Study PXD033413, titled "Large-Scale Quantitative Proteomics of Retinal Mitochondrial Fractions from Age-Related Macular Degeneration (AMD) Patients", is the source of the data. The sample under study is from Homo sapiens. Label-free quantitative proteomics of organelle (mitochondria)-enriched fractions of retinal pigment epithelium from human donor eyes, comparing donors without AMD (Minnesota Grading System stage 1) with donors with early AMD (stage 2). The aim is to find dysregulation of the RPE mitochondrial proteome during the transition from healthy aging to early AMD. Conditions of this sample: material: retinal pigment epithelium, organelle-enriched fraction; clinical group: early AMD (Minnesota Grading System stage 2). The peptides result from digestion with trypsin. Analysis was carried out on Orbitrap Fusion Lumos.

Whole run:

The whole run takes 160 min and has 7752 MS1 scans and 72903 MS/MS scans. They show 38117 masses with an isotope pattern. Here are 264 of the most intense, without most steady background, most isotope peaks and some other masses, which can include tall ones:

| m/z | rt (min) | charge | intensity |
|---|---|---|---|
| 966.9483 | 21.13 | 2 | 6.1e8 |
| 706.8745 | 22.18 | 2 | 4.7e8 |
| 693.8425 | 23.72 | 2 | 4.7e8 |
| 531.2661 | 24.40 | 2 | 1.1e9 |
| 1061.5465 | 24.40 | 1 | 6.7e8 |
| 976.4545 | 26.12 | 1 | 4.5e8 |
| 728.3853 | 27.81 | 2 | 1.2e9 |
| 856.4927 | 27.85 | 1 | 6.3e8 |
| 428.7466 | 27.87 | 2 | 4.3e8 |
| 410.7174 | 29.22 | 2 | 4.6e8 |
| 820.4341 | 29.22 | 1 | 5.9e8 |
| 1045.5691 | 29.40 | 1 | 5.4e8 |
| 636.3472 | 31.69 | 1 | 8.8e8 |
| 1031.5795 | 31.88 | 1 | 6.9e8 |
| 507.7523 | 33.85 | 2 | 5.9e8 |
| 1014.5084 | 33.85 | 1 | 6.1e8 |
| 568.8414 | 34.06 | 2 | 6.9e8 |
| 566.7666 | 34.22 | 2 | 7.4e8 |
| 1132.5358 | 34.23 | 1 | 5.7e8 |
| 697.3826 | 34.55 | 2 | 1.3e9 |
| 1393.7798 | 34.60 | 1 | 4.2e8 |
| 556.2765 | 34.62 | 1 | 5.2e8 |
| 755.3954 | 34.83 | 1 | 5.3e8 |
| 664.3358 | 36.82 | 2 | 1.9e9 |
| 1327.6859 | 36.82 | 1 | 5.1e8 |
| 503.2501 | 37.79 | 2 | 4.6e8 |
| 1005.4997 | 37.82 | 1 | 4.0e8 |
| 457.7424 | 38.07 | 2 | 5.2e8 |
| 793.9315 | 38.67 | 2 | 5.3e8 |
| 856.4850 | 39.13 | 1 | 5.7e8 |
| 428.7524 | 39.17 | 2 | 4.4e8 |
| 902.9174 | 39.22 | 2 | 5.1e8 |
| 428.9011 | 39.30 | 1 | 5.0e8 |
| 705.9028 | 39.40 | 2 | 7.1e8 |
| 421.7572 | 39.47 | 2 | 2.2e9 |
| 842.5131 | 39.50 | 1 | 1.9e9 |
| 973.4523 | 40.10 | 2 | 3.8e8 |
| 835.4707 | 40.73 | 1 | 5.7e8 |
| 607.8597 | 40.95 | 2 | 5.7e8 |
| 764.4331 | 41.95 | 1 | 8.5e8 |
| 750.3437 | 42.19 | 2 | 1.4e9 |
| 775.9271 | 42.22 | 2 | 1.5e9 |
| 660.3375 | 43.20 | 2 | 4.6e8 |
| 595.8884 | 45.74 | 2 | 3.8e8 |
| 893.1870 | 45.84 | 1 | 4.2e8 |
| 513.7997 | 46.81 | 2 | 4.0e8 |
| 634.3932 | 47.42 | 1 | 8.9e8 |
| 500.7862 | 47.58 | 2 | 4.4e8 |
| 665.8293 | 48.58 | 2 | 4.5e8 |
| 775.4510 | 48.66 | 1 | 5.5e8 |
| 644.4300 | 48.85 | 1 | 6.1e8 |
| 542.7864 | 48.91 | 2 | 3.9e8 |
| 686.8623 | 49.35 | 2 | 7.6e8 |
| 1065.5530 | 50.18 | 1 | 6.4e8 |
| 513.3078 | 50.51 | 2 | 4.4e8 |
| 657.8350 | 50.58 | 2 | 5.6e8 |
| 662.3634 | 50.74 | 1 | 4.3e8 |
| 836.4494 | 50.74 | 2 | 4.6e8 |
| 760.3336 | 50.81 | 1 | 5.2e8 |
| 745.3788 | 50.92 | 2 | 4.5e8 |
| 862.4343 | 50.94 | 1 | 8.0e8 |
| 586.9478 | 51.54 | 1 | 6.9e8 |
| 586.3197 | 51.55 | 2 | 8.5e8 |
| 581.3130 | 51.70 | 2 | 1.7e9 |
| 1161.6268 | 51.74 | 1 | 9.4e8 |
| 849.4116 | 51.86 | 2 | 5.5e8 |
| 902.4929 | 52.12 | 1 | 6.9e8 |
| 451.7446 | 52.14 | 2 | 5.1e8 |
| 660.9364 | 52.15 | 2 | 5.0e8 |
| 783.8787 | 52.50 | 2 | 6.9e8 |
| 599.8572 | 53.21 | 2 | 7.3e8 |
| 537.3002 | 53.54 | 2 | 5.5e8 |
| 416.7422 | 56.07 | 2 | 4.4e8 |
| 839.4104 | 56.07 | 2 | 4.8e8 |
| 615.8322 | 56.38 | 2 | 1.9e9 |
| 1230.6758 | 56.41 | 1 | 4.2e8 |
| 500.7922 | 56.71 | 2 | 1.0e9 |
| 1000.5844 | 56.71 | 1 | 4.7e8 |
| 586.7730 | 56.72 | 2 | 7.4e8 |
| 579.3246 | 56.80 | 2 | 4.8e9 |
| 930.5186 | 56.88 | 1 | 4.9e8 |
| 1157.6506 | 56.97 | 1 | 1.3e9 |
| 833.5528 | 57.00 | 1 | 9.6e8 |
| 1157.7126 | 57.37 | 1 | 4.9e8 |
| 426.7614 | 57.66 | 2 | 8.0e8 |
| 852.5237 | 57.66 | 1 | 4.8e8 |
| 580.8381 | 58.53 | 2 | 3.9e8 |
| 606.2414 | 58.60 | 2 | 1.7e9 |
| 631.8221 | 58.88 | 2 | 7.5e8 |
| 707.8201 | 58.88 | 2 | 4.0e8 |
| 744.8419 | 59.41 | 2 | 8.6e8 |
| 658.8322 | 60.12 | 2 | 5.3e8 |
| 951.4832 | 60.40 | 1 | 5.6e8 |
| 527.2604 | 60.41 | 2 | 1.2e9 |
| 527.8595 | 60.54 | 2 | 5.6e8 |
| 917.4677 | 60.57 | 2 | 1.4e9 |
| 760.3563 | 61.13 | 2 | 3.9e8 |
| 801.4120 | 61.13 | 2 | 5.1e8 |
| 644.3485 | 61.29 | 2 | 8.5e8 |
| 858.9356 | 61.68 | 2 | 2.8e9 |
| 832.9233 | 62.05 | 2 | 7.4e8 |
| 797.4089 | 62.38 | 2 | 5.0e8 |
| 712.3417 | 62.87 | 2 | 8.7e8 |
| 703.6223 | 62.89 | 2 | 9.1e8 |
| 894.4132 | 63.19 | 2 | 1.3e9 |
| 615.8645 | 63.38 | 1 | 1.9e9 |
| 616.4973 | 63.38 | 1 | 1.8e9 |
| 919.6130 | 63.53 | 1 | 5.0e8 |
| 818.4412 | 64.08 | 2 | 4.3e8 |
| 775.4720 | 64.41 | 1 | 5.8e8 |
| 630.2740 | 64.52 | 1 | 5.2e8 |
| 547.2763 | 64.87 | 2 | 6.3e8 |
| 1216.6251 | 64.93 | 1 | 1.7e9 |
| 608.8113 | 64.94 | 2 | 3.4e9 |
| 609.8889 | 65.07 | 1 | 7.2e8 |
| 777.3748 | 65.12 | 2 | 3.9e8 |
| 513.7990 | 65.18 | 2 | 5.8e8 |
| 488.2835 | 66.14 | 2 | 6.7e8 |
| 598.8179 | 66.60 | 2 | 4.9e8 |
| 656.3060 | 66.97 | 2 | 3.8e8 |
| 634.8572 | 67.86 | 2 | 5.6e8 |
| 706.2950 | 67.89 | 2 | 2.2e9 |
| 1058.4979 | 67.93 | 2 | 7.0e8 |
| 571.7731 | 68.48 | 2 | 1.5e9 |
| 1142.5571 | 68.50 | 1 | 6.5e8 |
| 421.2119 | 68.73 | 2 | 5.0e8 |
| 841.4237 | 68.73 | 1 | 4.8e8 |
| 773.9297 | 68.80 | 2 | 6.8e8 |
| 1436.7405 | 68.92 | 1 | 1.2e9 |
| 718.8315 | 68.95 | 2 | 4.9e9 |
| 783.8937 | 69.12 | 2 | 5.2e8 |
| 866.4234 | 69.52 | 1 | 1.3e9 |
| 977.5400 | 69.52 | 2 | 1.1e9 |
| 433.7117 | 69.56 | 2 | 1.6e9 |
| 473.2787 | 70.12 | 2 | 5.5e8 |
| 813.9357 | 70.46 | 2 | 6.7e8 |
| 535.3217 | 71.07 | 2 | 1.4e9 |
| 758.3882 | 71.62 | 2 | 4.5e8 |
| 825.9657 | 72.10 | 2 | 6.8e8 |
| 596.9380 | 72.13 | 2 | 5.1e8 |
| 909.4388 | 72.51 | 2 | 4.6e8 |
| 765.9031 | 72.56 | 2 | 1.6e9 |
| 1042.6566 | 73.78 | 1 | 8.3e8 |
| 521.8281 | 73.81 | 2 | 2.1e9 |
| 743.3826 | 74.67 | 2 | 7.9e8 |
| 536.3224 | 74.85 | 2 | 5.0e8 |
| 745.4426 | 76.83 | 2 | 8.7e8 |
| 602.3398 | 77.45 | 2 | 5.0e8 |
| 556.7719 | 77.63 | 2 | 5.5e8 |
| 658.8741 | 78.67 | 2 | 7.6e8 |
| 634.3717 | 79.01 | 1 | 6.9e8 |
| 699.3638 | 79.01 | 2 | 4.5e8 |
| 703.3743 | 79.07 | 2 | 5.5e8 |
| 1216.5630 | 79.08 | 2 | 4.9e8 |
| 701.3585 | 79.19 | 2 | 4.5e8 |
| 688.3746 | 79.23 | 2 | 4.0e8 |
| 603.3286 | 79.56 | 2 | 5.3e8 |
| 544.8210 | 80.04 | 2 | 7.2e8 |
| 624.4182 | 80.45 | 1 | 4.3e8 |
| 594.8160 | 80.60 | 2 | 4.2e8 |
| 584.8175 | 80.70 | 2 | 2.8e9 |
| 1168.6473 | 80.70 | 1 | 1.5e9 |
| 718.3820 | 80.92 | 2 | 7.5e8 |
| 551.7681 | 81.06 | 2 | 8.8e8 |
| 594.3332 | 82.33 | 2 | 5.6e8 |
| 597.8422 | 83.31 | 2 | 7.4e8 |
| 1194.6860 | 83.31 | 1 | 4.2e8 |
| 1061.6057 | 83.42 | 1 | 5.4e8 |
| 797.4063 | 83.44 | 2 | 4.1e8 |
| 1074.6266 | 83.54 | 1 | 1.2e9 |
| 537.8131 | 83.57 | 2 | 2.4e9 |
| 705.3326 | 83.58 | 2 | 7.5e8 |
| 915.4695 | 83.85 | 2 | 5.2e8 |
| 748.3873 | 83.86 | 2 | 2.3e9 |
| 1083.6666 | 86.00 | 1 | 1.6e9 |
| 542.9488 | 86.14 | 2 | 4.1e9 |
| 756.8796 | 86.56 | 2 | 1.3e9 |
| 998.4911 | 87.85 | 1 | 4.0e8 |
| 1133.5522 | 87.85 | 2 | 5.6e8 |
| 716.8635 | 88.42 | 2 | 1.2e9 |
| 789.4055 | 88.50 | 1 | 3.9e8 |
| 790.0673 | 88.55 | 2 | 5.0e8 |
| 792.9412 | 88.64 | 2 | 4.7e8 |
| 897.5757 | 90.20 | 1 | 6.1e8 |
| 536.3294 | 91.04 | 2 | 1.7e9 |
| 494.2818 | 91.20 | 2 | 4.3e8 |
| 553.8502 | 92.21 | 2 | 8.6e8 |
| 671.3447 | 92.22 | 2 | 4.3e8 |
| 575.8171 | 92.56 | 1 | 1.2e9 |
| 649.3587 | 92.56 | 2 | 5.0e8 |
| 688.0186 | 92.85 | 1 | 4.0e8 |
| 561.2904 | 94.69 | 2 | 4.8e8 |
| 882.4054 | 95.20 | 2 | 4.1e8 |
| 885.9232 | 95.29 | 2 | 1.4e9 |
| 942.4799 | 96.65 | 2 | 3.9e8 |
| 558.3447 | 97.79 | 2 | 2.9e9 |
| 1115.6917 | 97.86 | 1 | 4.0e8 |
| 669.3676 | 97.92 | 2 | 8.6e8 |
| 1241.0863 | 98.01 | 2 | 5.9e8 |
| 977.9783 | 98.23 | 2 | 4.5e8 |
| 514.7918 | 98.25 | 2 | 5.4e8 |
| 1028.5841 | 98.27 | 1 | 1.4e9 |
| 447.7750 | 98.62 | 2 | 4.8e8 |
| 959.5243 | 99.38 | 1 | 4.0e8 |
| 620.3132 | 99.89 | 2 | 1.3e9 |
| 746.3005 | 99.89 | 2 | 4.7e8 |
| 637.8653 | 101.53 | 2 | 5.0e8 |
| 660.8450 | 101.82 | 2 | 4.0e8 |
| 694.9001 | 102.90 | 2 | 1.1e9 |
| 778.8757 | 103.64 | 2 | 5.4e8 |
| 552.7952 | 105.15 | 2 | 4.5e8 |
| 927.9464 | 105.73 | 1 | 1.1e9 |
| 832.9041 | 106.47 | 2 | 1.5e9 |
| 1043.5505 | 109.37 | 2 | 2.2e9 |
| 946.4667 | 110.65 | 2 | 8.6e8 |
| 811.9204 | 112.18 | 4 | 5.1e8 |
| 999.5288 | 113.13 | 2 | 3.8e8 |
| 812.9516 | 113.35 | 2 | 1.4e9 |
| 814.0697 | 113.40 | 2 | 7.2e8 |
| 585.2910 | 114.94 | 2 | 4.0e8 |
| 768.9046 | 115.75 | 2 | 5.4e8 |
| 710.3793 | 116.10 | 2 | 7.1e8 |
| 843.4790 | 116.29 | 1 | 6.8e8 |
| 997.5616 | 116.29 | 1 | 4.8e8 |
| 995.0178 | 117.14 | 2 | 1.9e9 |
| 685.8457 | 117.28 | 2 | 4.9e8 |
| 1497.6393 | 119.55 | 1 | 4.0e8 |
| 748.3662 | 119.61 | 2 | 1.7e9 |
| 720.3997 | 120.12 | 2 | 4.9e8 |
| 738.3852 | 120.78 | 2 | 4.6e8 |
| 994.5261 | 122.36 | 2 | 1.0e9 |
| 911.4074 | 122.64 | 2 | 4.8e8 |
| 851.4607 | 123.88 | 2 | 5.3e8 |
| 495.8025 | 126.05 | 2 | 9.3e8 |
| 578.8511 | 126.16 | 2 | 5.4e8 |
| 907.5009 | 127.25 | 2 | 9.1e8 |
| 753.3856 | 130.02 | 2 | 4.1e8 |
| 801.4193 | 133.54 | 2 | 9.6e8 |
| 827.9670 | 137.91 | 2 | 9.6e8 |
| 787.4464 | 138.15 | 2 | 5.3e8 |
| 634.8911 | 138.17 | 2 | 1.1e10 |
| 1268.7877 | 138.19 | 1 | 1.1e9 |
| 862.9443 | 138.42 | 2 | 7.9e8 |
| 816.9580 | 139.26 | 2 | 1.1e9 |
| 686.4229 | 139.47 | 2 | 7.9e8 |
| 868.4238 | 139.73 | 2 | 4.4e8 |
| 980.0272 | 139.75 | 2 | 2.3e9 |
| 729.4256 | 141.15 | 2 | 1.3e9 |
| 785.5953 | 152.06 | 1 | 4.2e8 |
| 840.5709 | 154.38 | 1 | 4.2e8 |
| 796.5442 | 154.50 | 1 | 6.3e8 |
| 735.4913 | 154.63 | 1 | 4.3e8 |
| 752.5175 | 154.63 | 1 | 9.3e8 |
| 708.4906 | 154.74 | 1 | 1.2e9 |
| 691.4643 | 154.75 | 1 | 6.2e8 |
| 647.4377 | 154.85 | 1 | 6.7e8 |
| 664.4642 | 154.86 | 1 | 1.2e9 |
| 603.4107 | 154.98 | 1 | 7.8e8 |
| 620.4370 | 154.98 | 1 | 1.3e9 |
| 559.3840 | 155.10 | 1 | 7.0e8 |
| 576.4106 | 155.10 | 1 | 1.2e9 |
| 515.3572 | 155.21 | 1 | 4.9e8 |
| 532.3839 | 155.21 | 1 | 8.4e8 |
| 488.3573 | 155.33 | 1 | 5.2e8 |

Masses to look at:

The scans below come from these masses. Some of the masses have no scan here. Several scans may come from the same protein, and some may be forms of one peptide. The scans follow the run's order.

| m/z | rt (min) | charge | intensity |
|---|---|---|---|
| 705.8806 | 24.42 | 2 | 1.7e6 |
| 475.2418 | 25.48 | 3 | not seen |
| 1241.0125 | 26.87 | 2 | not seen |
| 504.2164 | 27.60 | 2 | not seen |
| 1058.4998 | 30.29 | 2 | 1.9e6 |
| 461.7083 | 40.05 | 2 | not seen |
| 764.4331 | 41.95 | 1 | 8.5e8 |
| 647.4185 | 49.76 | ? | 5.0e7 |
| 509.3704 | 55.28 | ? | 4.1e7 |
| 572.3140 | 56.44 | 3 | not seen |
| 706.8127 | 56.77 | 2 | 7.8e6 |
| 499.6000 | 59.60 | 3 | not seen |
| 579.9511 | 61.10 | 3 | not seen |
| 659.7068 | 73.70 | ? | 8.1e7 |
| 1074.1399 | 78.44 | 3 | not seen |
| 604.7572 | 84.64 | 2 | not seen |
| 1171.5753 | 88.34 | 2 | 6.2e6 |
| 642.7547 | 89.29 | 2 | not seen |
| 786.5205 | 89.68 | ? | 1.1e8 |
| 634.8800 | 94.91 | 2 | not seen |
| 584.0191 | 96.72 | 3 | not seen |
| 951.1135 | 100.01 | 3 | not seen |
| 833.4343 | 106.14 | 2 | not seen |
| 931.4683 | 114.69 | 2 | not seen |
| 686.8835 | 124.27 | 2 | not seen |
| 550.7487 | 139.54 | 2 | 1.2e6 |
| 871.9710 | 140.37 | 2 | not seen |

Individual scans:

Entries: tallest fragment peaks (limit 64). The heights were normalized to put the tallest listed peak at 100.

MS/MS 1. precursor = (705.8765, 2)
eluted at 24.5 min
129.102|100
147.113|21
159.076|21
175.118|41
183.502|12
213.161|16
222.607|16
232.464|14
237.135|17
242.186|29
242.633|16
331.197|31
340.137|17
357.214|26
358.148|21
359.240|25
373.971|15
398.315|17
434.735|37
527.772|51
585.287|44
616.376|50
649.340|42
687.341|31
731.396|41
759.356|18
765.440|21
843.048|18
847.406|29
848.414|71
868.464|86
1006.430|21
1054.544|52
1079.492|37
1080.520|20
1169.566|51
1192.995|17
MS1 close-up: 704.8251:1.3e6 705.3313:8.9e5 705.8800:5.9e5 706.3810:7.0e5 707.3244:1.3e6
First choice: LKDWHDKEAIR (99%)
Source protein: Polypeptide N-acetylgalactosaminyltransferase 10 (GALNT10, Q86SR1)
Peak annotations: y7 (868.464); y8 (1054.544); y8²⁺ (527.772); y9 (1169.566); y5 (616.376); y9²⁺ (585.287); y10²⁺ (649.340); y1 (175.118); y6 (731.396); y7²⁺ (434.735); b2 (242.186); b3 (357.214); y3 (359.240)

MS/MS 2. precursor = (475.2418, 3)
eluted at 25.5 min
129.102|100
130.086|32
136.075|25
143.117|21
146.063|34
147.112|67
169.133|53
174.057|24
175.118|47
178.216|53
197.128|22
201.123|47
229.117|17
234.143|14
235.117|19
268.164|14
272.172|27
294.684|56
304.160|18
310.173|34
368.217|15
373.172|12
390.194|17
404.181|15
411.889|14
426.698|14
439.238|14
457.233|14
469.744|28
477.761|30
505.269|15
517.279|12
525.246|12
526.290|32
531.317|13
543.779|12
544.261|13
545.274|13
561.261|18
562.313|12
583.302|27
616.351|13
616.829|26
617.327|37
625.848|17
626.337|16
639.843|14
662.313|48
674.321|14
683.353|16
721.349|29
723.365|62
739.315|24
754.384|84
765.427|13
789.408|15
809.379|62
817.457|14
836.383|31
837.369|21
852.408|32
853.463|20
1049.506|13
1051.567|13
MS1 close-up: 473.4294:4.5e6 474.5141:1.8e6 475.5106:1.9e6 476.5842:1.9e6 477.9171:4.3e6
First choice: (+42.01)-MQAPHKEHLYK (99%)
Source protein: Ras-related protein Rab-38 (RAB38, P57729)
Peak annotations: y1-H2O (129.102); y1 (147.112); y10-NH3²⁺ (617.327); y2 (310.173); a1 (146.063); y8²⁺ (526.290); y1-NH3 (130.086); y7²⁺ (477.761); y10-H2O²⁺ (616.829); Imm-Y (136.075); b1 (174.057); y6 (817.457); y8 (1051.567); y8-H2O²⁺ (517.279)

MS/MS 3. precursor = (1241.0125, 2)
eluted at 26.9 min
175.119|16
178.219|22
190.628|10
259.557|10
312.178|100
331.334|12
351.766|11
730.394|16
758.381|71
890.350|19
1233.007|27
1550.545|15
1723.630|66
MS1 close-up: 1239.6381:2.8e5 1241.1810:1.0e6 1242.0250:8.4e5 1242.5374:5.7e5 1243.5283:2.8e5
First choice: DKTLYHPVSGSC(+57.02)MDC(+57.02)SESDHR (60%); or another sequence or form (40%)
Source protein: Polypeptide N-acetylgalactosaminyltransferase 10 (GALNT10, Q86SR1), if the peptide is right
Peak annotations: y2 (312.178); b6 (758.381); y15 (1723.630); y7 (890.350); y1 (175.119); a6 (730.394)

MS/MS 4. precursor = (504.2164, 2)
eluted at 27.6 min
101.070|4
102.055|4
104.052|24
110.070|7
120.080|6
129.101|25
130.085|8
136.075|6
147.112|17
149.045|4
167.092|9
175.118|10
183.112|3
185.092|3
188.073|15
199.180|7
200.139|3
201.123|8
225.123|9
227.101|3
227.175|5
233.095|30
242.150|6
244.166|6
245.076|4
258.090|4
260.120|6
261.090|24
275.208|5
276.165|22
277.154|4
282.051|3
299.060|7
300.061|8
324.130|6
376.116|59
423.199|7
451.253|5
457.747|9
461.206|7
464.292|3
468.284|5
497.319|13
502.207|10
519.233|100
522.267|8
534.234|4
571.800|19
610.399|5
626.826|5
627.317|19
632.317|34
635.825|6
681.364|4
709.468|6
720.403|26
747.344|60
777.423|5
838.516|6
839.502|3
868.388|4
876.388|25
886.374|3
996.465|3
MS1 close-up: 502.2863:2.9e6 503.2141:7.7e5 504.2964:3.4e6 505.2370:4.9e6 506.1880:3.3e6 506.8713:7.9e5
First choice: MEDIPC(+57.02)SR (99%)
Source protein: Polypeptide N-acetylgalactosaminyltransferase 10 (GALNT10, Q86SR1)
Peak annotations: y4 (519.233); y6 (747.344); b3 (376.116); y5 (632.317); a2 (233.095); y7 (876.388); b2 (261.090); Imm-M (104.052); y1 (175.118); y4-NH3 (502.207); y4²⁺ (260.120); ED internal (245.076); Imm-E (102.055); PC(+57.02) internal (258.090)
Likely interfering peptide: APEVLPKPR, charge 2, m/z 503.80; its peaks: y4 (497.319); y5 (610.399); y6 (709.468); y7 (838.516)

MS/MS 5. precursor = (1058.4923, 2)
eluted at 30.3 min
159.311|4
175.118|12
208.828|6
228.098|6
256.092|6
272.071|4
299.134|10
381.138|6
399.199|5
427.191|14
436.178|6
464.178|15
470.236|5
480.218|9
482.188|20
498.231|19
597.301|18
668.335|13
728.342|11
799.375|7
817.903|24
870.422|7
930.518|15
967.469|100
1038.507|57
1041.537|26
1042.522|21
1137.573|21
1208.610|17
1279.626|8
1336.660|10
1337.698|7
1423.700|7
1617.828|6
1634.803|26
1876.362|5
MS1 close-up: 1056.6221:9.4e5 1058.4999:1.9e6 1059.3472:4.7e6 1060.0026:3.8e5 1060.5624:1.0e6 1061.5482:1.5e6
First choice: (-17.03)-QPDGTPGGSGAAVAPAAGQGSHSR (99%)
Source protein: Polypeptide N-acetylgalactosaminyltransferase 10 (GALNT10, Q86SR1)
Peak annotations: y10 (967.469); y11 (1038.507); y19 (1634.803); y19²⁺ (817.903); y12 (1137.573); b5 (482.188); y13 (1208.610); b5-H2O (464.178); PGGSGA internal (427.191); y1 (175.118); y7 (728.342); y15 (1336.660); PGGS internal (299.134); y14 (1279.626); y9 (870.422); y8 (799.375); y16 (1423.700); b4 (381.138)

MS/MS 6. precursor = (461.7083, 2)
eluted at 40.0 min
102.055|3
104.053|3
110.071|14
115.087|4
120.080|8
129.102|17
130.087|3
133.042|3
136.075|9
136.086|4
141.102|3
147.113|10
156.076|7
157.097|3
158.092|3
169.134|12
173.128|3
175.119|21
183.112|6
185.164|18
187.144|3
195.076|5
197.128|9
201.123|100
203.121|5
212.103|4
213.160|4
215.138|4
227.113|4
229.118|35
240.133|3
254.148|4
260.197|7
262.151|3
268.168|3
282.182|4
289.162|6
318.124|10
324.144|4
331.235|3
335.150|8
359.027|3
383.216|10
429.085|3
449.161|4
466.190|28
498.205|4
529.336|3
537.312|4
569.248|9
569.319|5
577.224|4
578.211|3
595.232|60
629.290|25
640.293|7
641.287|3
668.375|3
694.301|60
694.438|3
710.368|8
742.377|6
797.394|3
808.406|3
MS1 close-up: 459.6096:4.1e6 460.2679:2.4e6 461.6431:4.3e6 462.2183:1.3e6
First choice: DLVEMC(+57.02)R (99%)
Source protein: Vacuolar protein sorting-associated protein 35 (VPS35, Q96QK1)
Peak annotations: a2 (201.123); y5 (694.301); y4 (595.232); b2 (229.118); y3 (466.190); y1 (175.119); LV-CO internal (185.164); y2-NH3 (318.124); y2 (335.150); y4-H2O (577.224); LV internal (213.160); y3-NH3 (449.161); y1-NH3 (158.092); y4-NH3 (578.211); Imm-E (102.055); Imm-C(cam) (133.042); Imm-M (104.053)

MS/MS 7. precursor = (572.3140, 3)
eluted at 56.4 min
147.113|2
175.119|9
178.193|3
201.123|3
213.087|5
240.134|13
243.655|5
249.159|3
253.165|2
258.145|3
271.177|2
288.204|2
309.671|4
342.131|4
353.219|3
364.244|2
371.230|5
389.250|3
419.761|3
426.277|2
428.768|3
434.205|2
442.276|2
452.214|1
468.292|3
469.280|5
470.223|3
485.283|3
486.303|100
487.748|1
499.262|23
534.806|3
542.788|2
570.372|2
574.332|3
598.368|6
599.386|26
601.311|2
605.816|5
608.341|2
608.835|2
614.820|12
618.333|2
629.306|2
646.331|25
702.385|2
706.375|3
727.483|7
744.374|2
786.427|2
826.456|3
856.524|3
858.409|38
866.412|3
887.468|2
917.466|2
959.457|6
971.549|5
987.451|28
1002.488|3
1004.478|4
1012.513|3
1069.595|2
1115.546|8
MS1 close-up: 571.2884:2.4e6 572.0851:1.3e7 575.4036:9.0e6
First choice: LRNDFPDEKIPTLR picked at isotope +1 (90%)
Source protein: Glycerophosphodiester phosphodiesterase 1 (GDE1, Q9NZC3)
Peak annotations: y4 (486.303); b7 (858.409); b8 (987.451); y5 (599.386); b5 (646.331); b4 (499.262); EK-H2O internal (240.134); b10²⁺ (614.820); y1 (175.119); b9 (1115.546); y6 (727.483); a8 (959.457); PD internal (213.087); y8 (971.549); b10-H2O²⁺ (605.816); y4-NH3 (469.280); y4²⁺ (243.655); EKI internal (371.230); PDE internal (342.131); y7 (856.524); EKI-H2O internal (353.219); PDEK internal (470.223); y7-H2O²⁺ (419.761); y3 (389.250); y4-H2O (468.292); EK internal (258.145); y9²⁺ (534.806); y7²⁺ (428.768); b2-NH3 (253.165); y2 (288.204); y10²⁺ (608.341); a5 (618.333); y2-NH3 (271.177); y6²⁺ (364.244); b5-NH3 (629.306)

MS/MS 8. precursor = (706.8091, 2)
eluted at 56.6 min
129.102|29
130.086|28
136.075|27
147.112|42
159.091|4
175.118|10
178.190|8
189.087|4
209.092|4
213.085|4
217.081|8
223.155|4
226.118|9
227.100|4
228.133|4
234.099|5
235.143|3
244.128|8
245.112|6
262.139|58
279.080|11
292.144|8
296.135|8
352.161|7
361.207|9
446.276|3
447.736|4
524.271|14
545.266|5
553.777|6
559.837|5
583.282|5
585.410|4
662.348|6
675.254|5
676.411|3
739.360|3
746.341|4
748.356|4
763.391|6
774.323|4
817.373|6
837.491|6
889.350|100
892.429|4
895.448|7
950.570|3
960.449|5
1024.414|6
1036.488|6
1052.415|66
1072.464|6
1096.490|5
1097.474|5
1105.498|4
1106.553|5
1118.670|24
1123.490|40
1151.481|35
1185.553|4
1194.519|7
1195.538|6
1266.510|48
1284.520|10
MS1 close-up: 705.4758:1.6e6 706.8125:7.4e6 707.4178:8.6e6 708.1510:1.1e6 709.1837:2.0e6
First choice: C(+39.99)YPDRVDYVDK (75%); or another sequence or form (25%)
Source protein: Vacuolar protein sorting-associated protein 35 (VPS35, Q96QK1), if the peptide is right
Peak annotations: b7 (889.350); b8 (1052.415); y2 (262.139); b10 (1266.510); y1 (147.112); a9 (1123.490); b9 (1151.481); y1-H2O (129.102); y1-NH3 (130.086); Imm-Y (136.075); y4 (524.271); a2 (279.080); y3 (361.207); y2-H2O (244.128); y9²⁺ (553.777); y2-NH3 (245.112); a8 (1024.414); PDRVD internal (583.282); b5 (675.254); y9-NH3²⁺ (545.266); y9 (1106.553); y7²⁺ (447.736); PDRVDY internal (746.341); b6 (774.323); PD internal (213.085)

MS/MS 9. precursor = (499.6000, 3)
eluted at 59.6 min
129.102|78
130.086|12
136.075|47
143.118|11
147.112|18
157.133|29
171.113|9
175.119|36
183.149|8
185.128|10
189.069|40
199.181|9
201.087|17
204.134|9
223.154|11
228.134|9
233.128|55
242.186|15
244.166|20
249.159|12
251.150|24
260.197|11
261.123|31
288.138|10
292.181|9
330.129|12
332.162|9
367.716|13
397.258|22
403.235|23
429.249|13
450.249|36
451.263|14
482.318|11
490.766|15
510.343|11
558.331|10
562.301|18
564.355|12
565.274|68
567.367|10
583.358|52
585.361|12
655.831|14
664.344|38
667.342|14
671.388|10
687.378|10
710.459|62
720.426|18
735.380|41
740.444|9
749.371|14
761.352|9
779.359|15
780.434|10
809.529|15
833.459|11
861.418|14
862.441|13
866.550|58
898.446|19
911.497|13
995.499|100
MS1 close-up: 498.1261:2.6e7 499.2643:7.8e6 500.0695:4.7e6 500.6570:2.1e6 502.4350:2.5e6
First choice: PYLKPYAVDFQR (99%)
Source protein: 1,4-alpha-glucan-branching enzyme (GBE1, Q04446)
Peak annotations: y8 (995.499); y4 (565.274); a2 (233.128); Imm-Y (136.075); y6 (735.380); y5 (664.344); y3 (450.249); y1 (175.119); b2 (261.123); y7 (898.446); y9²⁺ (562.301); b7 (833.459); PYA internal (332.162)

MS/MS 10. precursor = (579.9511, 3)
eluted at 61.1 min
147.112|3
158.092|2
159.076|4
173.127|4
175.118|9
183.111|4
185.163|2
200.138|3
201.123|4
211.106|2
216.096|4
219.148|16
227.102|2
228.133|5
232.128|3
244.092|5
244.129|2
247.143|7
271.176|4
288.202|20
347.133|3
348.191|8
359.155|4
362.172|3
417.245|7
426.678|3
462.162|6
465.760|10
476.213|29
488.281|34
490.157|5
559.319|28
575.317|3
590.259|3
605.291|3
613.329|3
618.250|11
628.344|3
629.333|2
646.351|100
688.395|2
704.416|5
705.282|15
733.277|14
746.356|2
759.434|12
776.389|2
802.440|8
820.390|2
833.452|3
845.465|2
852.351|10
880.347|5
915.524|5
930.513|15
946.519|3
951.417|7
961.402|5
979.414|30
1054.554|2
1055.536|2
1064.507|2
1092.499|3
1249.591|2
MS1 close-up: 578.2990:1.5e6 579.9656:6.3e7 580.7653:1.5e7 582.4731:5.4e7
First choice: VFDKDGN(-17.03)GYISAAELR (70%); or another sequence or form (30%)
Source protein: Calmodulin-1 (CALM1, P0DP23), if the peptide is right
Peak annotations: y6 (646.351); y4 (488.281); b9 (979.414); y5 (559.319); y2 (288.202); a2 (219.148); y7 (759.434); y1 (175.118); y3 (417.245); b2 (247.143); a9 (951.417); b9-H2O (961.402); IS internal (201.123); IS-H2O internal (183.111); y2-NH3 (271.176); IS-CO internal (173.127); DKD internal (359.155); SA internal (159.076); b5 (605.291); y6-H2O (628.344); b3 (362.172); b10 (1092.499); y14²⁺ (746.356); a10 (1064.507); y1-NH3 (158.092); DK internal (244.129)

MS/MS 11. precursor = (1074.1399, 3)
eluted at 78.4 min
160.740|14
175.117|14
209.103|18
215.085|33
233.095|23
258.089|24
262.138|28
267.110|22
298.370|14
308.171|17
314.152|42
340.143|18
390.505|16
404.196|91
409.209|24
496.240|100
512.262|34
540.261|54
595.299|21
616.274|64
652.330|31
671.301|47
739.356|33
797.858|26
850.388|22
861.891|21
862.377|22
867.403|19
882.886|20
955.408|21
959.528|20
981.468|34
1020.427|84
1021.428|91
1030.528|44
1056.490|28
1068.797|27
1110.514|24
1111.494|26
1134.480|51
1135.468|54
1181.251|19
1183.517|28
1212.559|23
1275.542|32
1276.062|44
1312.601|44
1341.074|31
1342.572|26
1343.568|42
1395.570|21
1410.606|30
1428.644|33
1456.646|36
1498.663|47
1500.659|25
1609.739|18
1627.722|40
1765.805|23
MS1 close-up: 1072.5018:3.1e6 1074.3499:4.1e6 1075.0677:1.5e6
First choice: MTVAHMWFD(-18.01)NQIHEADTTENQSGVSFDK (80%); or another sequence or form (20%)
Source protein: Sodium/potassium-transporting ATPase subunit alpha-1 (ATP1A1, P05023), if the peptide is right
Peak annotations: y4 (496.240); b5 (540.261); b6 (671.301); y14 (1498.663); y12 (1312.601); b22-H2O²⁺ (1276.062); b3-H2O (314.152); b11 (1343.568); y15 (1627.722); b12 (1456.646); y9 (981.468); a5 (512.262); b2-H2O (215.085); y7 (739.356); y22²⁺ (1275.542); y23²⁺ (1341.074); y6 (652.330); y13-NH3 (1410.606); y2 (262.138); b19-H2O²⁺ (1111.494); y3 (409.209); y10 (1110.514); b2 (233.095); HE internal (267.110); y8-NH3 (850.388); b14²⁺ (861.891); y5 (595.299); y16²⁺ (882.886); AHM internal (340.143); AH internal (209.103); VAH internal (308.171)

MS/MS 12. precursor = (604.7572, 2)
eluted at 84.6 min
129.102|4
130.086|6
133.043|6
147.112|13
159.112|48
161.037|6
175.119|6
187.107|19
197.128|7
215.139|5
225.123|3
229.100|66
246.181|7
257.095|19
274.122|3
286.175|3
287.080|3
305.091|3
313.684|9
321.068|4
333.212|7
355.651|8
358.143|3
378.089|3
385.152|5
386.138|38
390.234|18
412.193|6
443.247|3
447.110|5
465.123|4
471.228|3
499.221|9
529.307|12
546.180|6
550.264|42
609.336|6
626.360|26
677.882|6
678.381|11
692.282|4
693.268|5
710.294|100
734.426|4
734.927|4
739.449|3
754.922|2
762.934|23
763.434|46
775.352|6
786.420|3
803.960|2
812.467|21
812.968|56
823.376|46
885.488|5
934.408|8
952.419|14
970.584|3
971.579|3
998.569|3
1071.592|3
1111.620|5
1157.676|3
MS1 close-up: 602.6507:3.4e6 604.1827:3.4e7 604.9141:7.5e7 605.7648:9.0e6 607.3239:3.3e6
First choice: C(+39.99)IELC(+57.02)C(+57.02)GSVK (75%); or another sequence or form (25%)
Source protein: Sodium/potassium-transporting ATPase subunit alpha-1 (ATP1A1, P05023), if the peptide is right
Peak annotations: y6 (710.294); a2 (229.100); SV-CO internal (159.112); y7 (823.376); y5 (550.264); b3 (386.138); b2 (257.095); SV internal (187.107); y4 (390.234); y8 (952.419); y1 (147.112); b4 (499.221); y6²⁺ (355.651); y8-H2O (934.408); y2 (246.181); y3 (333.212); Imm-C(cam) (133.043); y1-NH3 (130.086); y7²⁺ (412.193); y6-NH3 (693.268); C(+57.02)C(+57.02)GS internal (465.123); y6-H2O (692.282); y1-H2O (129.102); C(+57.02)C(+57.02) internal (321.068); C(+57.02)GS-H2O internal (287.080); C(+57.02)GS internal (305.091); C(+57.02)C(+57.02)G internal (378.089); a3 (358.143); LC(+57.02) internal (274.122); a4 (471.228)

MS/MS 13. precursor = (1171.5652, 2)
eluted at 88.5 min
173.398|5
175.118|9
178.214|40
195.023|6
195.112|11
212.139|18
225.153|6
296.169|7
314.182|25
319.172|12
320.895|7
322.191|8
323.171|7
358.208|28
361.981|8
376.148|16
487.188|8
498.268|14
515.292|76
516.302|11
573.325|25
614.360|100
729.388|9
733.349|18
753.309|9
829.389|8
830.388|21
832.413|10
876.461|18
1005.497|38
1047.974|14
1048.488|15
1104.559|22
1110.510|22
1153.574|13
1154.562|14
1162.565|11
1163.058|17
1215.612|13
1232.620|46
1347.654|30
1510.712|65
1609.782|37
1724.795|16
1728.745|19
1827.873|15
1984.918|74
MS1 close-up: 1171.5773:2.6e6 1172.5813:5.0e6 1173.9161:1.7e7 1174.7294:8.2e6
First choice: KTQPYDVYDQVEFDVPVGSR (99%)
Source protein: NADH dehydrogenase [ubiquinone] iron-sulfur protein 2, mitochondrial (NDUFS2, O75306)
Peak annotations: y6 (614.360); y5 (515.292); y17 (1984.918); y13 (1510.712); y11 (1232.620); y9 (1005.497); y14 (1609.782); y12 (1347.654); b3 (358.208); y10 (1104.559); b9 (1110.510); b14 (1728.745); b6 (733.349); y8 (876.461); b2-H2O (212.139); precursor-NH3²⁺ (1163.058); PYD internal (376.148); y15 (1724.795); y18-NH3²⁺ (1048.488); y5-NH3 (498.268); y18-H2O²⁺ (1047.974); y11-NH3 (1215.612); y3 (319.172); precursor-H2O²⁺ (1162.565); b7 (832.413); y1 (175.118); PYDVYD internal (753.309); y7 (729.388)

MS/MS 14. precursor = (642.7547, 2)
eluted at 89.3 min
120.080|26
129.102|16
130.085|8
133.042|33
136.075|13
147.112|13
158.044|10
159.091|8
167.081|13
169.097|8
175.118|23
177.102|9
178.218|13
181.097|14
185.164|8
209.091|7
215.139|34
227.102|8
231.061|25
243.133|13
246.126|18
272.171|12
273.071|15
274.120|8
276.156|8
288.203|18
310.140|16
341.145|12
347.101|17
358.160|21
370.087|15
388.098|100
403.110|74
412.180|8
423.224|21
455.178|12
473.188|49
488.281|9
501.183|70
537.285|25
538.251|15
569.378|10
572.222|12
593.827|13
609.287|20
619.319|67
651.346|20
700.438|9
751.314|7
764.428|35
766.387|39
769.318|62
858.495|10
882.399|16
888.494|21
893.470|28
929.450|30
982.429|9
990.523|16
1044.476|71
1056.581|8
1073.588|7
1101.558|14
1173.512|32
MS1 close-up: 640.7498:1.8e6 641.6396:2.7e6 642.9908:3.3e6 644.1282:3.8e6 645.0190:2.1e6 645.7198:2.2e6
First choice: (-17.03)-QMC(+57.02)IC(+57.02)ADFEK (99%)
Source protein: Aspartate--tRNA ligase, cytoplasmic (DARS1, P14868)
Peak annotations: b3 (403.110); y6 (769.318); Imm-C(cam) (133.042); Imm-F (120.080); y3 (423.224); y5 (609.287); y1-H2O (129.102); y7 (882.399); y4 (538.251); y1 (147.112); y1-NH3 (130.085); y2 (276.156); y6-H2O (751.314)

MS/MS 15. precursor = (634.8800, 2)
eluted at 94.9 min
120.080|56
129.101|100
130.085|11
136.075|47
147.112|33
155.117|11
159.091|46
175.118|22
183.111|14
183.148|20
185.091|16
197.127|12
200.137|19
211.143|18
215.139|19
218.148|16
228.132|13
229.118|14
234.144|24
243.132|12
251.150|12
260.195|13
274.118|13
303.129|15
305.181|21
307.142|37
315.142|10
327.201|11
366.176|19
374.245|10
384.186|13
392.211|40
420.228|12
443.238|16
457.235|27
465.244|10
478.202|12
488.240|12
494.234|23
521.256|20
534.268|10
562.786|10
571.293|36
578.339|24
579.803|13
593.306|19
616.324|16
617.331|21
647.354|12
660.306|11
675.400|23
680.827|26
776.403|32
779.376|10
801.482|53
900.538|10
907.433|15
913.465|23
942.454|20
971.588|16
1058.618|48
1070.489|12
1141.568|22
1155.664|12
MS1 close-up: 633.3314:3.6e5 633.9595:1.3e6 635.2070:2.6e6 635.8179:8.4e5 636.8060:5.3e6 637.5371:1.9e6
First choice: LPSAVSQLVNLK (99%)
Source protein: Volume-regulated anion channel subunit LRRC8B (LRRC8B, Q6P9F7)
Peak annotations: y1-H2O (129.101); y7 (801.482); y10 (1058.618); y1 (147.112); y11²⁺ (578.339); a2 (183.148); b2 (211.143); y9 (971.588); y2 (260.195); y11 (1155.664); y1-NH3 (130.085); y8 (900.538); y3 (374.245)

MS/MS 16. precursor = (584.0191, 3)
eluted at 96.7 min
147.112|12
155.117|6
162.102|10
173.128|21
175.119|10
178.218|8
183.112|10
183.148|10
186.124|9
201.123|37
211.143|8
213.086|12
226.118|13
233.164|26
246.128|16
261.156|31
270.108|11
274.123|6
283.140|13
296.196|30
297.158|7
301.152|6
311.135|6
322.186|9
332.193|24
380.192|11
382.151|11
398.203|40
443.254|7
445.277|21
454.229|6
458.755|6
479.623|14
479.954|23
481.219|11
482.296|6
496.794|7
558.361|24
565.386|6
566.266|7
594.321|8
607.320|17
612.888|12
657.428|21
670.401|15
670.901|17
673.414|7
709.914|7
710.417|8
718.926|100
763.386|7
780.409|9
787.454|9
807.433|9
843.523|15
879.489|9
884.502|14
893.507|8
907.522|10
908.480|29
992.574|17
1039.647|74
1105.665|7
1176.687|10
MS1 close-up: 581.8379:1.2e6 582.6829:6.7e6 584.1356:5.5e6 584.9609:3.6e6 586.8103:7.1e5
First choice: LSLPN(+0.98)GKPVSVVLLANK (99%)
Source protein: Ras-related protein Rab-38 (RAB38, P57729)
Peak annotations: y14²⁺ (718.926); y10 (1039.647); PN(+0.98)GK internal (398.203); b2 (201.123); y2 (261.156); b3-H2O (296.196); y5 (558.361); y3 (332.193); y14³⁺ iso1 (479.954); y6 (657.428); y4 (445.277); a2 (173.128); y13²⁺ iso1 (670.901); y8 (843.523); y13²⁺ (670.401); y14³⁺ (479.623); y12²⁺ (612.888); y1 (147.112); PN(+0.98) internal (213.086); PN(+0.98)G internal (270.108); b9 (907.522); LP-CO internal (183.148); b2-H2O (183.112); GK internal (186.124); LP internal (211.143); PN(+0.98)GKPV internal (594.321); y14-NH3²⁺ (710.417); y14-H2O²⁺ (709.914); N(+0.98)GK internal (301.152); PVSVV internal (482.296)

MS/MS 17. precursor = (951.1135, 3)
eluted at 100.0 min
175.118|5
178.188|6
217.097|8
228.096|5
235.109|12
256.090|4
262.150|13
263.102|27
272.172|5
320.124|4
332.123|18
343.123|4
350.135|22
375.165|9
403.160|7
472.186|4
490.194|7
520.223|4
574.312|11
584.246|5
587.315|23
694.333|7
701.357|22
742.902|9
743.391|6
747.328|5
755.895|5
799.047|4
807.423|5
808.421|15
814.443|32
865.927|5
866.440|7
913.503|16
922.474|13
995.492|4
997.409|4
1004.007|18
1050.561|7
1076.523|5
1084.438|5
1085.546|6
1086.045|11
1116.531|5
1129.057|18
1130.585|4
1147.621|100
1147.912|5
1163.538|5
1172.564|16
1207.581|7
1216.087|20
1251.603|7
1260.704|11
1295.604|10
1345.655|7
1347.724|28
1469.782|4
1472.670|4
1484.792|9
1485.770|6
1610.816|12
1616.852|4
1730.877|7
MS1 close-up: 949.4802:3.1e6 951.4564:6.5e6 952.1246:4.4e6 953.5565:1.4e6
First choice: FDSASSSYYLDMHSLPHVINPVESR (99%)
Source protein: GPI-anchor transamidase component PIGS (PIGS, Q96S52)
Peak annotations: y10 (1147.621); y7 (814.443); y12 (1347.724); b2 (263.102); y5 (587.315); b3 (350.135); y6 (701.357); y21²⁺ (1216.087); y17²⁺ (1004.007); b3-H2O (332.123); y19²⁺ (1129.057); y20²⁺ (1172.564); y8 (913.503); y14²⁺ (808.421); y16²⁺ (922.474); y2 (262.150); a2 (235.109); y11 (1260.704); y18²⁺ iso1 (1086.045); y10²⁺ (574.312); b23²⁺ (1295.604); y13²⁺ (742.902); y13 (1484.792); b5-H2O (490.194); y9 (1050.561); y21-NH3²⁺ (1207.581); b4-H2O (403.160); y22²⁺ (1251.603); y15 (1730.877); y18²⁺ (1085.546); y18-H2O²⁺ (1076.523); y1 (175.118); y15²⁺ (865.927); y17-NH3²⁺ (995.492); y10-NH3 (1130.585)

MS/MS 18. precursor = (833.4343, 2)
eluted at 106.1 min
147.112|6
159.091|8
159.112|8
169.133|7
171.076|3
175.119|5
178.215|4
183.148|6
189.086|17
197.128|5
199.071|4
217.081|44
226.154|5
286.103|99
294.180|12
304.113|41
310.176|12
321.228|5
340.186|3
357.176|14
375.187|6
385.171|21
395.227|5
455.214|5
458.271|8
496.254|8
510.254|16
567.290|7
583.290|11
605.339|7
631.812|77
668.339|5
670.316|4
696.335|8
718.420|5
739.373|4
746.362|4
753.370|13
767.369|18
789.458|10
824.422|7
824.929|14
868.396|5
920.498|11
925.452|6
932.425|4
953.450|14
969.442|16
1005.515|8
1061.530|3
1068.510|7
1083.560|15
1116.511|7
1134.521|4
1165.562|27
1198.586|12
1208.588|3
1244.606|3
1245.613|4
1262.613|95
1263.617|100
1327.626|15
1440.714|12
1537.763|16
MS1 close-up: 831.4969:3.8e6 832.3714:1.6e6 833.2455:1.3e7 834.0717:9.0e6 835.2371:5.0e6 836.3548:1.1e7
First choice: KPLEDYMALFPSVR (99%)
Source protein: Polypeptide N-acetylgalactosaminyltransferase 10 (GALNT10, Q86SR1)
Peak annotations: y13 (1537.763); y11 (1327.626); y9 (1083.560); precursor-H2O²⁺ iso1 (824.929); y12 (1440.714); y10 (1198.586); y8 (920.498); y7 (789.458); y4 (458.271); precursor-H2O²⁺ (824.422); y5 (605.339); b3-H2O (321.228); y6 (718.420); y1 (175.119); b2 (226.154); b6 (746.362); b10 (1208.588); b9 (1061.530)
Likely interfering peptide: SESVPPVTDWAWYK, charge 2, m/z 832.90; its peaks: y1 (147.112); b2 (217.081); b3 (304.113); y2 (310.176); y3 (496.254); y4 (567.290); y5 (753.370); y6 (868.396); y7 (969.442); y8 (1068.510); y9 (1165.562); y10 (1262.613)

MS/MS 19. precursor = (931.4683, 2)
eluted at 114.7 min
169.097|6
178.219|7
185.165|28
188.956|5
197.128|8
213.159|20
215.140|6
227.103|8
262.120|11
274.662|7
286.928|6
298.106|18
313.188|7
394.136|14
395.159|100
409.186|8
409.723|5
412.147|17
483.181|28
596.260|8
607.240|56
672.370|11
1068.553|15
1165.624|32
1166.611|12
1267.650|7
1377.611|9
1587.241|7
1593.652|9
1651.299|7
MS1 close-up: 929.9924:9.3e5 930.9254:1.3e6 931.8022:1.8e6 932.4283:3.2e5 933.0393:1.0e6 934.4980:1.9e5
First choice: (+27.99)-DGPNALTPPPTTPEWIK (40%); or another sequence or form (60%)
Source protein: Sodium/potassium-transporting ATPase subunit alpha-1 (ATP1A1, P05023), if the peptide is right
Peak annotations: y10 (1165.624); b5 (483.181); b3 (298.106); b4 (412.147); y9 (1068.553); b4-H2O (394.136); y5 (672.370); b6 (596.260)

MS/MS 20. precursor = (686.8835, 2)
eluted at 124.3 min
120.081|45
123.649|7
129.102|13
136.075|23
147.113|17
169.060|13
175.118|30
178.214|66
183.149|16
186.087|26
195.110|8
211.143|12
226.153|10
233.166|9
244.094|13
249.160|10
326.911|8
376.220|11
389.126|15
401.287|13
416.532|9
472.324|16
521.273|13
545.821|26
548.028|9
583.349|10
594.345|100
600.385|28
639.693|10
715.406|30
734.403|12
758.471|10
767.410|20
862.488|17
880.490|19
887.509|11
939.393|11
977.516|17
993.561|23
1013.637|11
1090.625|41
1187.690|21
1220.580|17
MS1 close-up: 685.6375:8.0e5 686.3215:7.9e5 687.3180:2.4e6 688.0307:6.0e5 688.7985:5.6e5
First choice: ANPPLLFVSWTK (99%)
Source protein: Protein turtle homolog A (IGSF9, Q9P2J2)
Peak annotations: y10²⁺ (594.345); Imm-F (120.081); y9 (1090.625); b2 (186.087); y9²⁺ (545.821); y8 (993.561); y10 (1187.690); y6 (767.410); y7 (880.490); y1 (147.113); y7-H2O (862.488); PL-CO internal (183.149); b2-NH3 (169.060); y1-H2O (129.102); y4 (521.273); PL internal (211.143)

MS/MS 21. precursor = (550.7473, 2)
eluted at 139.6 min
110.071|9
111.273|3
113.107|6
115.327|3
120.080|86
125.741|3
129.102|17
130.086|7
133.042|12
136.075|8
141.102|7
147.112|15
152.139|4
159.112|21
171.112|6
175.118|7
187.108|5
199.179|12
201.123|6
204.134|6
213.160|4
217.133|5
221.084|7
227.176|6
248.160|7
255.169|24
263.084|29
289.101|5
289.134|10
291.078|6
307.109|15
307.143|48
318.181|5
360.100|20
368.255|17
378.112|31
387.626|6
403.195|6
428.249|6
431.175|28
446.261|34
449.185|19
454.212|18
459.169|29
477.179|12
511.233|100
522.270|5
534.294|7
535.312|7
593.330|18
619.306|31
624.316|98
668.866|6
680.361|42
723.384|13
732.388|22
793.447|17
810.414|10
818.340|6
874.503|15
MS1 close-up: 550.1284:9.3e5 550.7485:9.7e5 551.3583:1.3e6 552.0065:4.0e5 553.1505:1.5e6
First choice: C(+39.99)FSVLGFC(+57.02)K (75%); or another sequence or form (25%)
Source protein: X-ray repair cross-complementing protein 5 (XRCC5, P13010), if the peptide is right
Peak annotations: y4 (511.233); y5 (624.316); Imm-F (120.080); y2 (307.143); b3 (378.112); b4-H2O (459.169); a2 (263.084); SV-CO internal (159.112); b3-H2O (360.100); a4 (449.185); y3 (454.212); y1-H2O (129.102); y1 (147.112); y6 (723.384); Imm-C(cam) (133.042); b4 (477.179); y7 (810.414); y2-H2O (289.134); y1-NH3 (130.086); b2 (291.078); LG internal (171.112); LGF internal (318.181); SV internal (187.108); VL internal (213.160)

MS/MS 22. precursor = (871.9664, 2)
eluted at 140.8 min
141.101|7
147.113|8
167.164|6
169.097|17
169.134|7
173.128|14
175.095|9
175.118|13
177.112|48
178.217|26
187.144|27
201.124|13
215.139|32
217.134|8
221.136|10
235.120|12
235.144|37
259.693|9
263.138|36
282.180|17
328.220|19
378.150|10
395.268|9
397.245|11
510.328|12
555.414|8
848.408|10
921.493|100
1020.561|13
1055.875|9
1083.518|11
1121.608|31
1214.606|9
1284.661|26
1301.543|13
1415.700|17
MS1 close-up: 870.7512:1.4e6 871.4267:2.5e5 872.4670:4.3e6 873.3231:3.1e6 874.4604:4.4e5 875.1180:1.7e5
First choice: TLLMYTVPAVQGFFR (99%)
Source protein: Serine/threonine-protein kinase mTOR (MTOR, P42345)
Peak annotations: y8 (921.493); b2 (215.139); y10 (1121.608); a2 (187.144); y11 (1284.661); b3 (328.220); PA internal (169.097); y12 (1415.700); TV-CO internal (173.128); y1 (175.118); y9 (1020.561); TV internal (201.124); PA-CO internal (141.101)

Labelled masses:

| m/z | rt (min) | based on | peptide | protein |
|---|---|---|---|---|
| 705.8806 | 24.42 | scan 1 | LKDWHDKEAIR | GALNT10 |
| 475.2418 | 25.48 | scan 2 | (+42.01)-MQAPHKEHLYK | RAB38 |
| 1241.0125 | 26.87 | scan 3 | DKTLYHPVSGSC(+57.02)MDC(+57.02)SESDHR (uncertain) | GALNT10, if the peptide is right |
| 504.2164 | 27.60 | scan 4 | MEDIPC(+57.02)SR | GALNT10 |
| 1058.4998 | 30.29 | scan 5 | (-17.03)-QPDGTPGGSGAAVAPAAGQGSHSR | GALNT10 |
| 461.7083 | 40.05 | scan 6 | DLVEMC(+57.02)R | VPS35 |
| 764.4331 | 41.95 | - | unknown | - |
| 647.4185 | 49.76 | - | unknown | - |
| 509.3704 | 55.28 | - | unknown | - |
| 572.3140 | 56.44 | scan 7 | LRNDFPDEKIPTLR picked at isotope +1 | GDE1 |
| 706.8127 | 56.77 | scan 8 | C(+39.99)YPDRVDYVDK (uncertain) | VPS35, if the peptide is right |
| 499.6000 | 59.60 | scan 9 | PYLKPYAVDFQR | GBE1 |
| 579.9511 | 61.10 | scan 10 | VFDKDGN(-17.03)GYISAAELR (uncertain) | CALM1, if the peptide is right |
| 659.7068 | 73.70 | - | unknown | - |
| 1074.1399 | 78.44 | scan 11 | MTVAHMWFD(-18.01)NQIHEADTTENQSGVSFDK (uncertain) | ATP1A1, if the peptide is right |
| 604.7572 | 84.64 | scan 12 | C(+39.99)IELC(+57.02)C(+57.02)GSVK (uncertain) | ATP1A1, if the peptide is right |
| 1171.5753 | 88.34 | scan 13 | KTQPYDVYDQVEFDVPVGSR | NDUFS2 |
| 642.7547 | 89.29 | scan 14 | (-17.03)-QMC(+57.02)IC(+57.02)ADFEK | DARS1 |
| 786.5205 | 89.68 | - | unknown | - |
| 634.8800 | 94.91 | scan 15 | LPSAVSQLVNLK | LRRC8B |
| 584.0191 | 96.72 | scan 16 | LSLPN(+0.98)GKPVSVVLLANK | RAB38 |
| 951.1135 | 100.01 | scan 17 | FDSASSSYYLDMHSLPHVINPVESR | PIGS |
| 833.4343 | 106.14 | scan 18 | KPLEDYMALFPSVR | GALNT10 |
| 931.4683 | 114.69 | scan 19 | (+27.99)-DGPNALTPPPTTPEWIK (only a guess) | ATP1A1, if the peptide is right |
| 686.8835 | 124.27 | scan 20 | ANPPLLFVSWTK | IGSF9 |
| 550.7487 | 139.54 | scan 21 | C(+39.99)FSVLGFC(+57.02)K (uncertain) | XRCC5, if the peptide is right |
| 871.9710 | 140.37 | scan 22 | TLLMYTVPAVQGFFR | MTOR |

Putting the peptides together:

- Scans 1, 4, 5 and 18: 4 peptides of Polypeptide N-acetylgalactosaminyltransferase 10 (GALNT10, Q86SR1). These scans cover residues 35-58, 71-81, 194-207 and 360-367 of its 603 residues. Scan 3 may belong here too.
- Scans 2 and 16: 2 peptides of Ras-related protein Rab-38 (RAB38, P57729). These scans cover residues 1-11 and 112-128 of its 211 residues.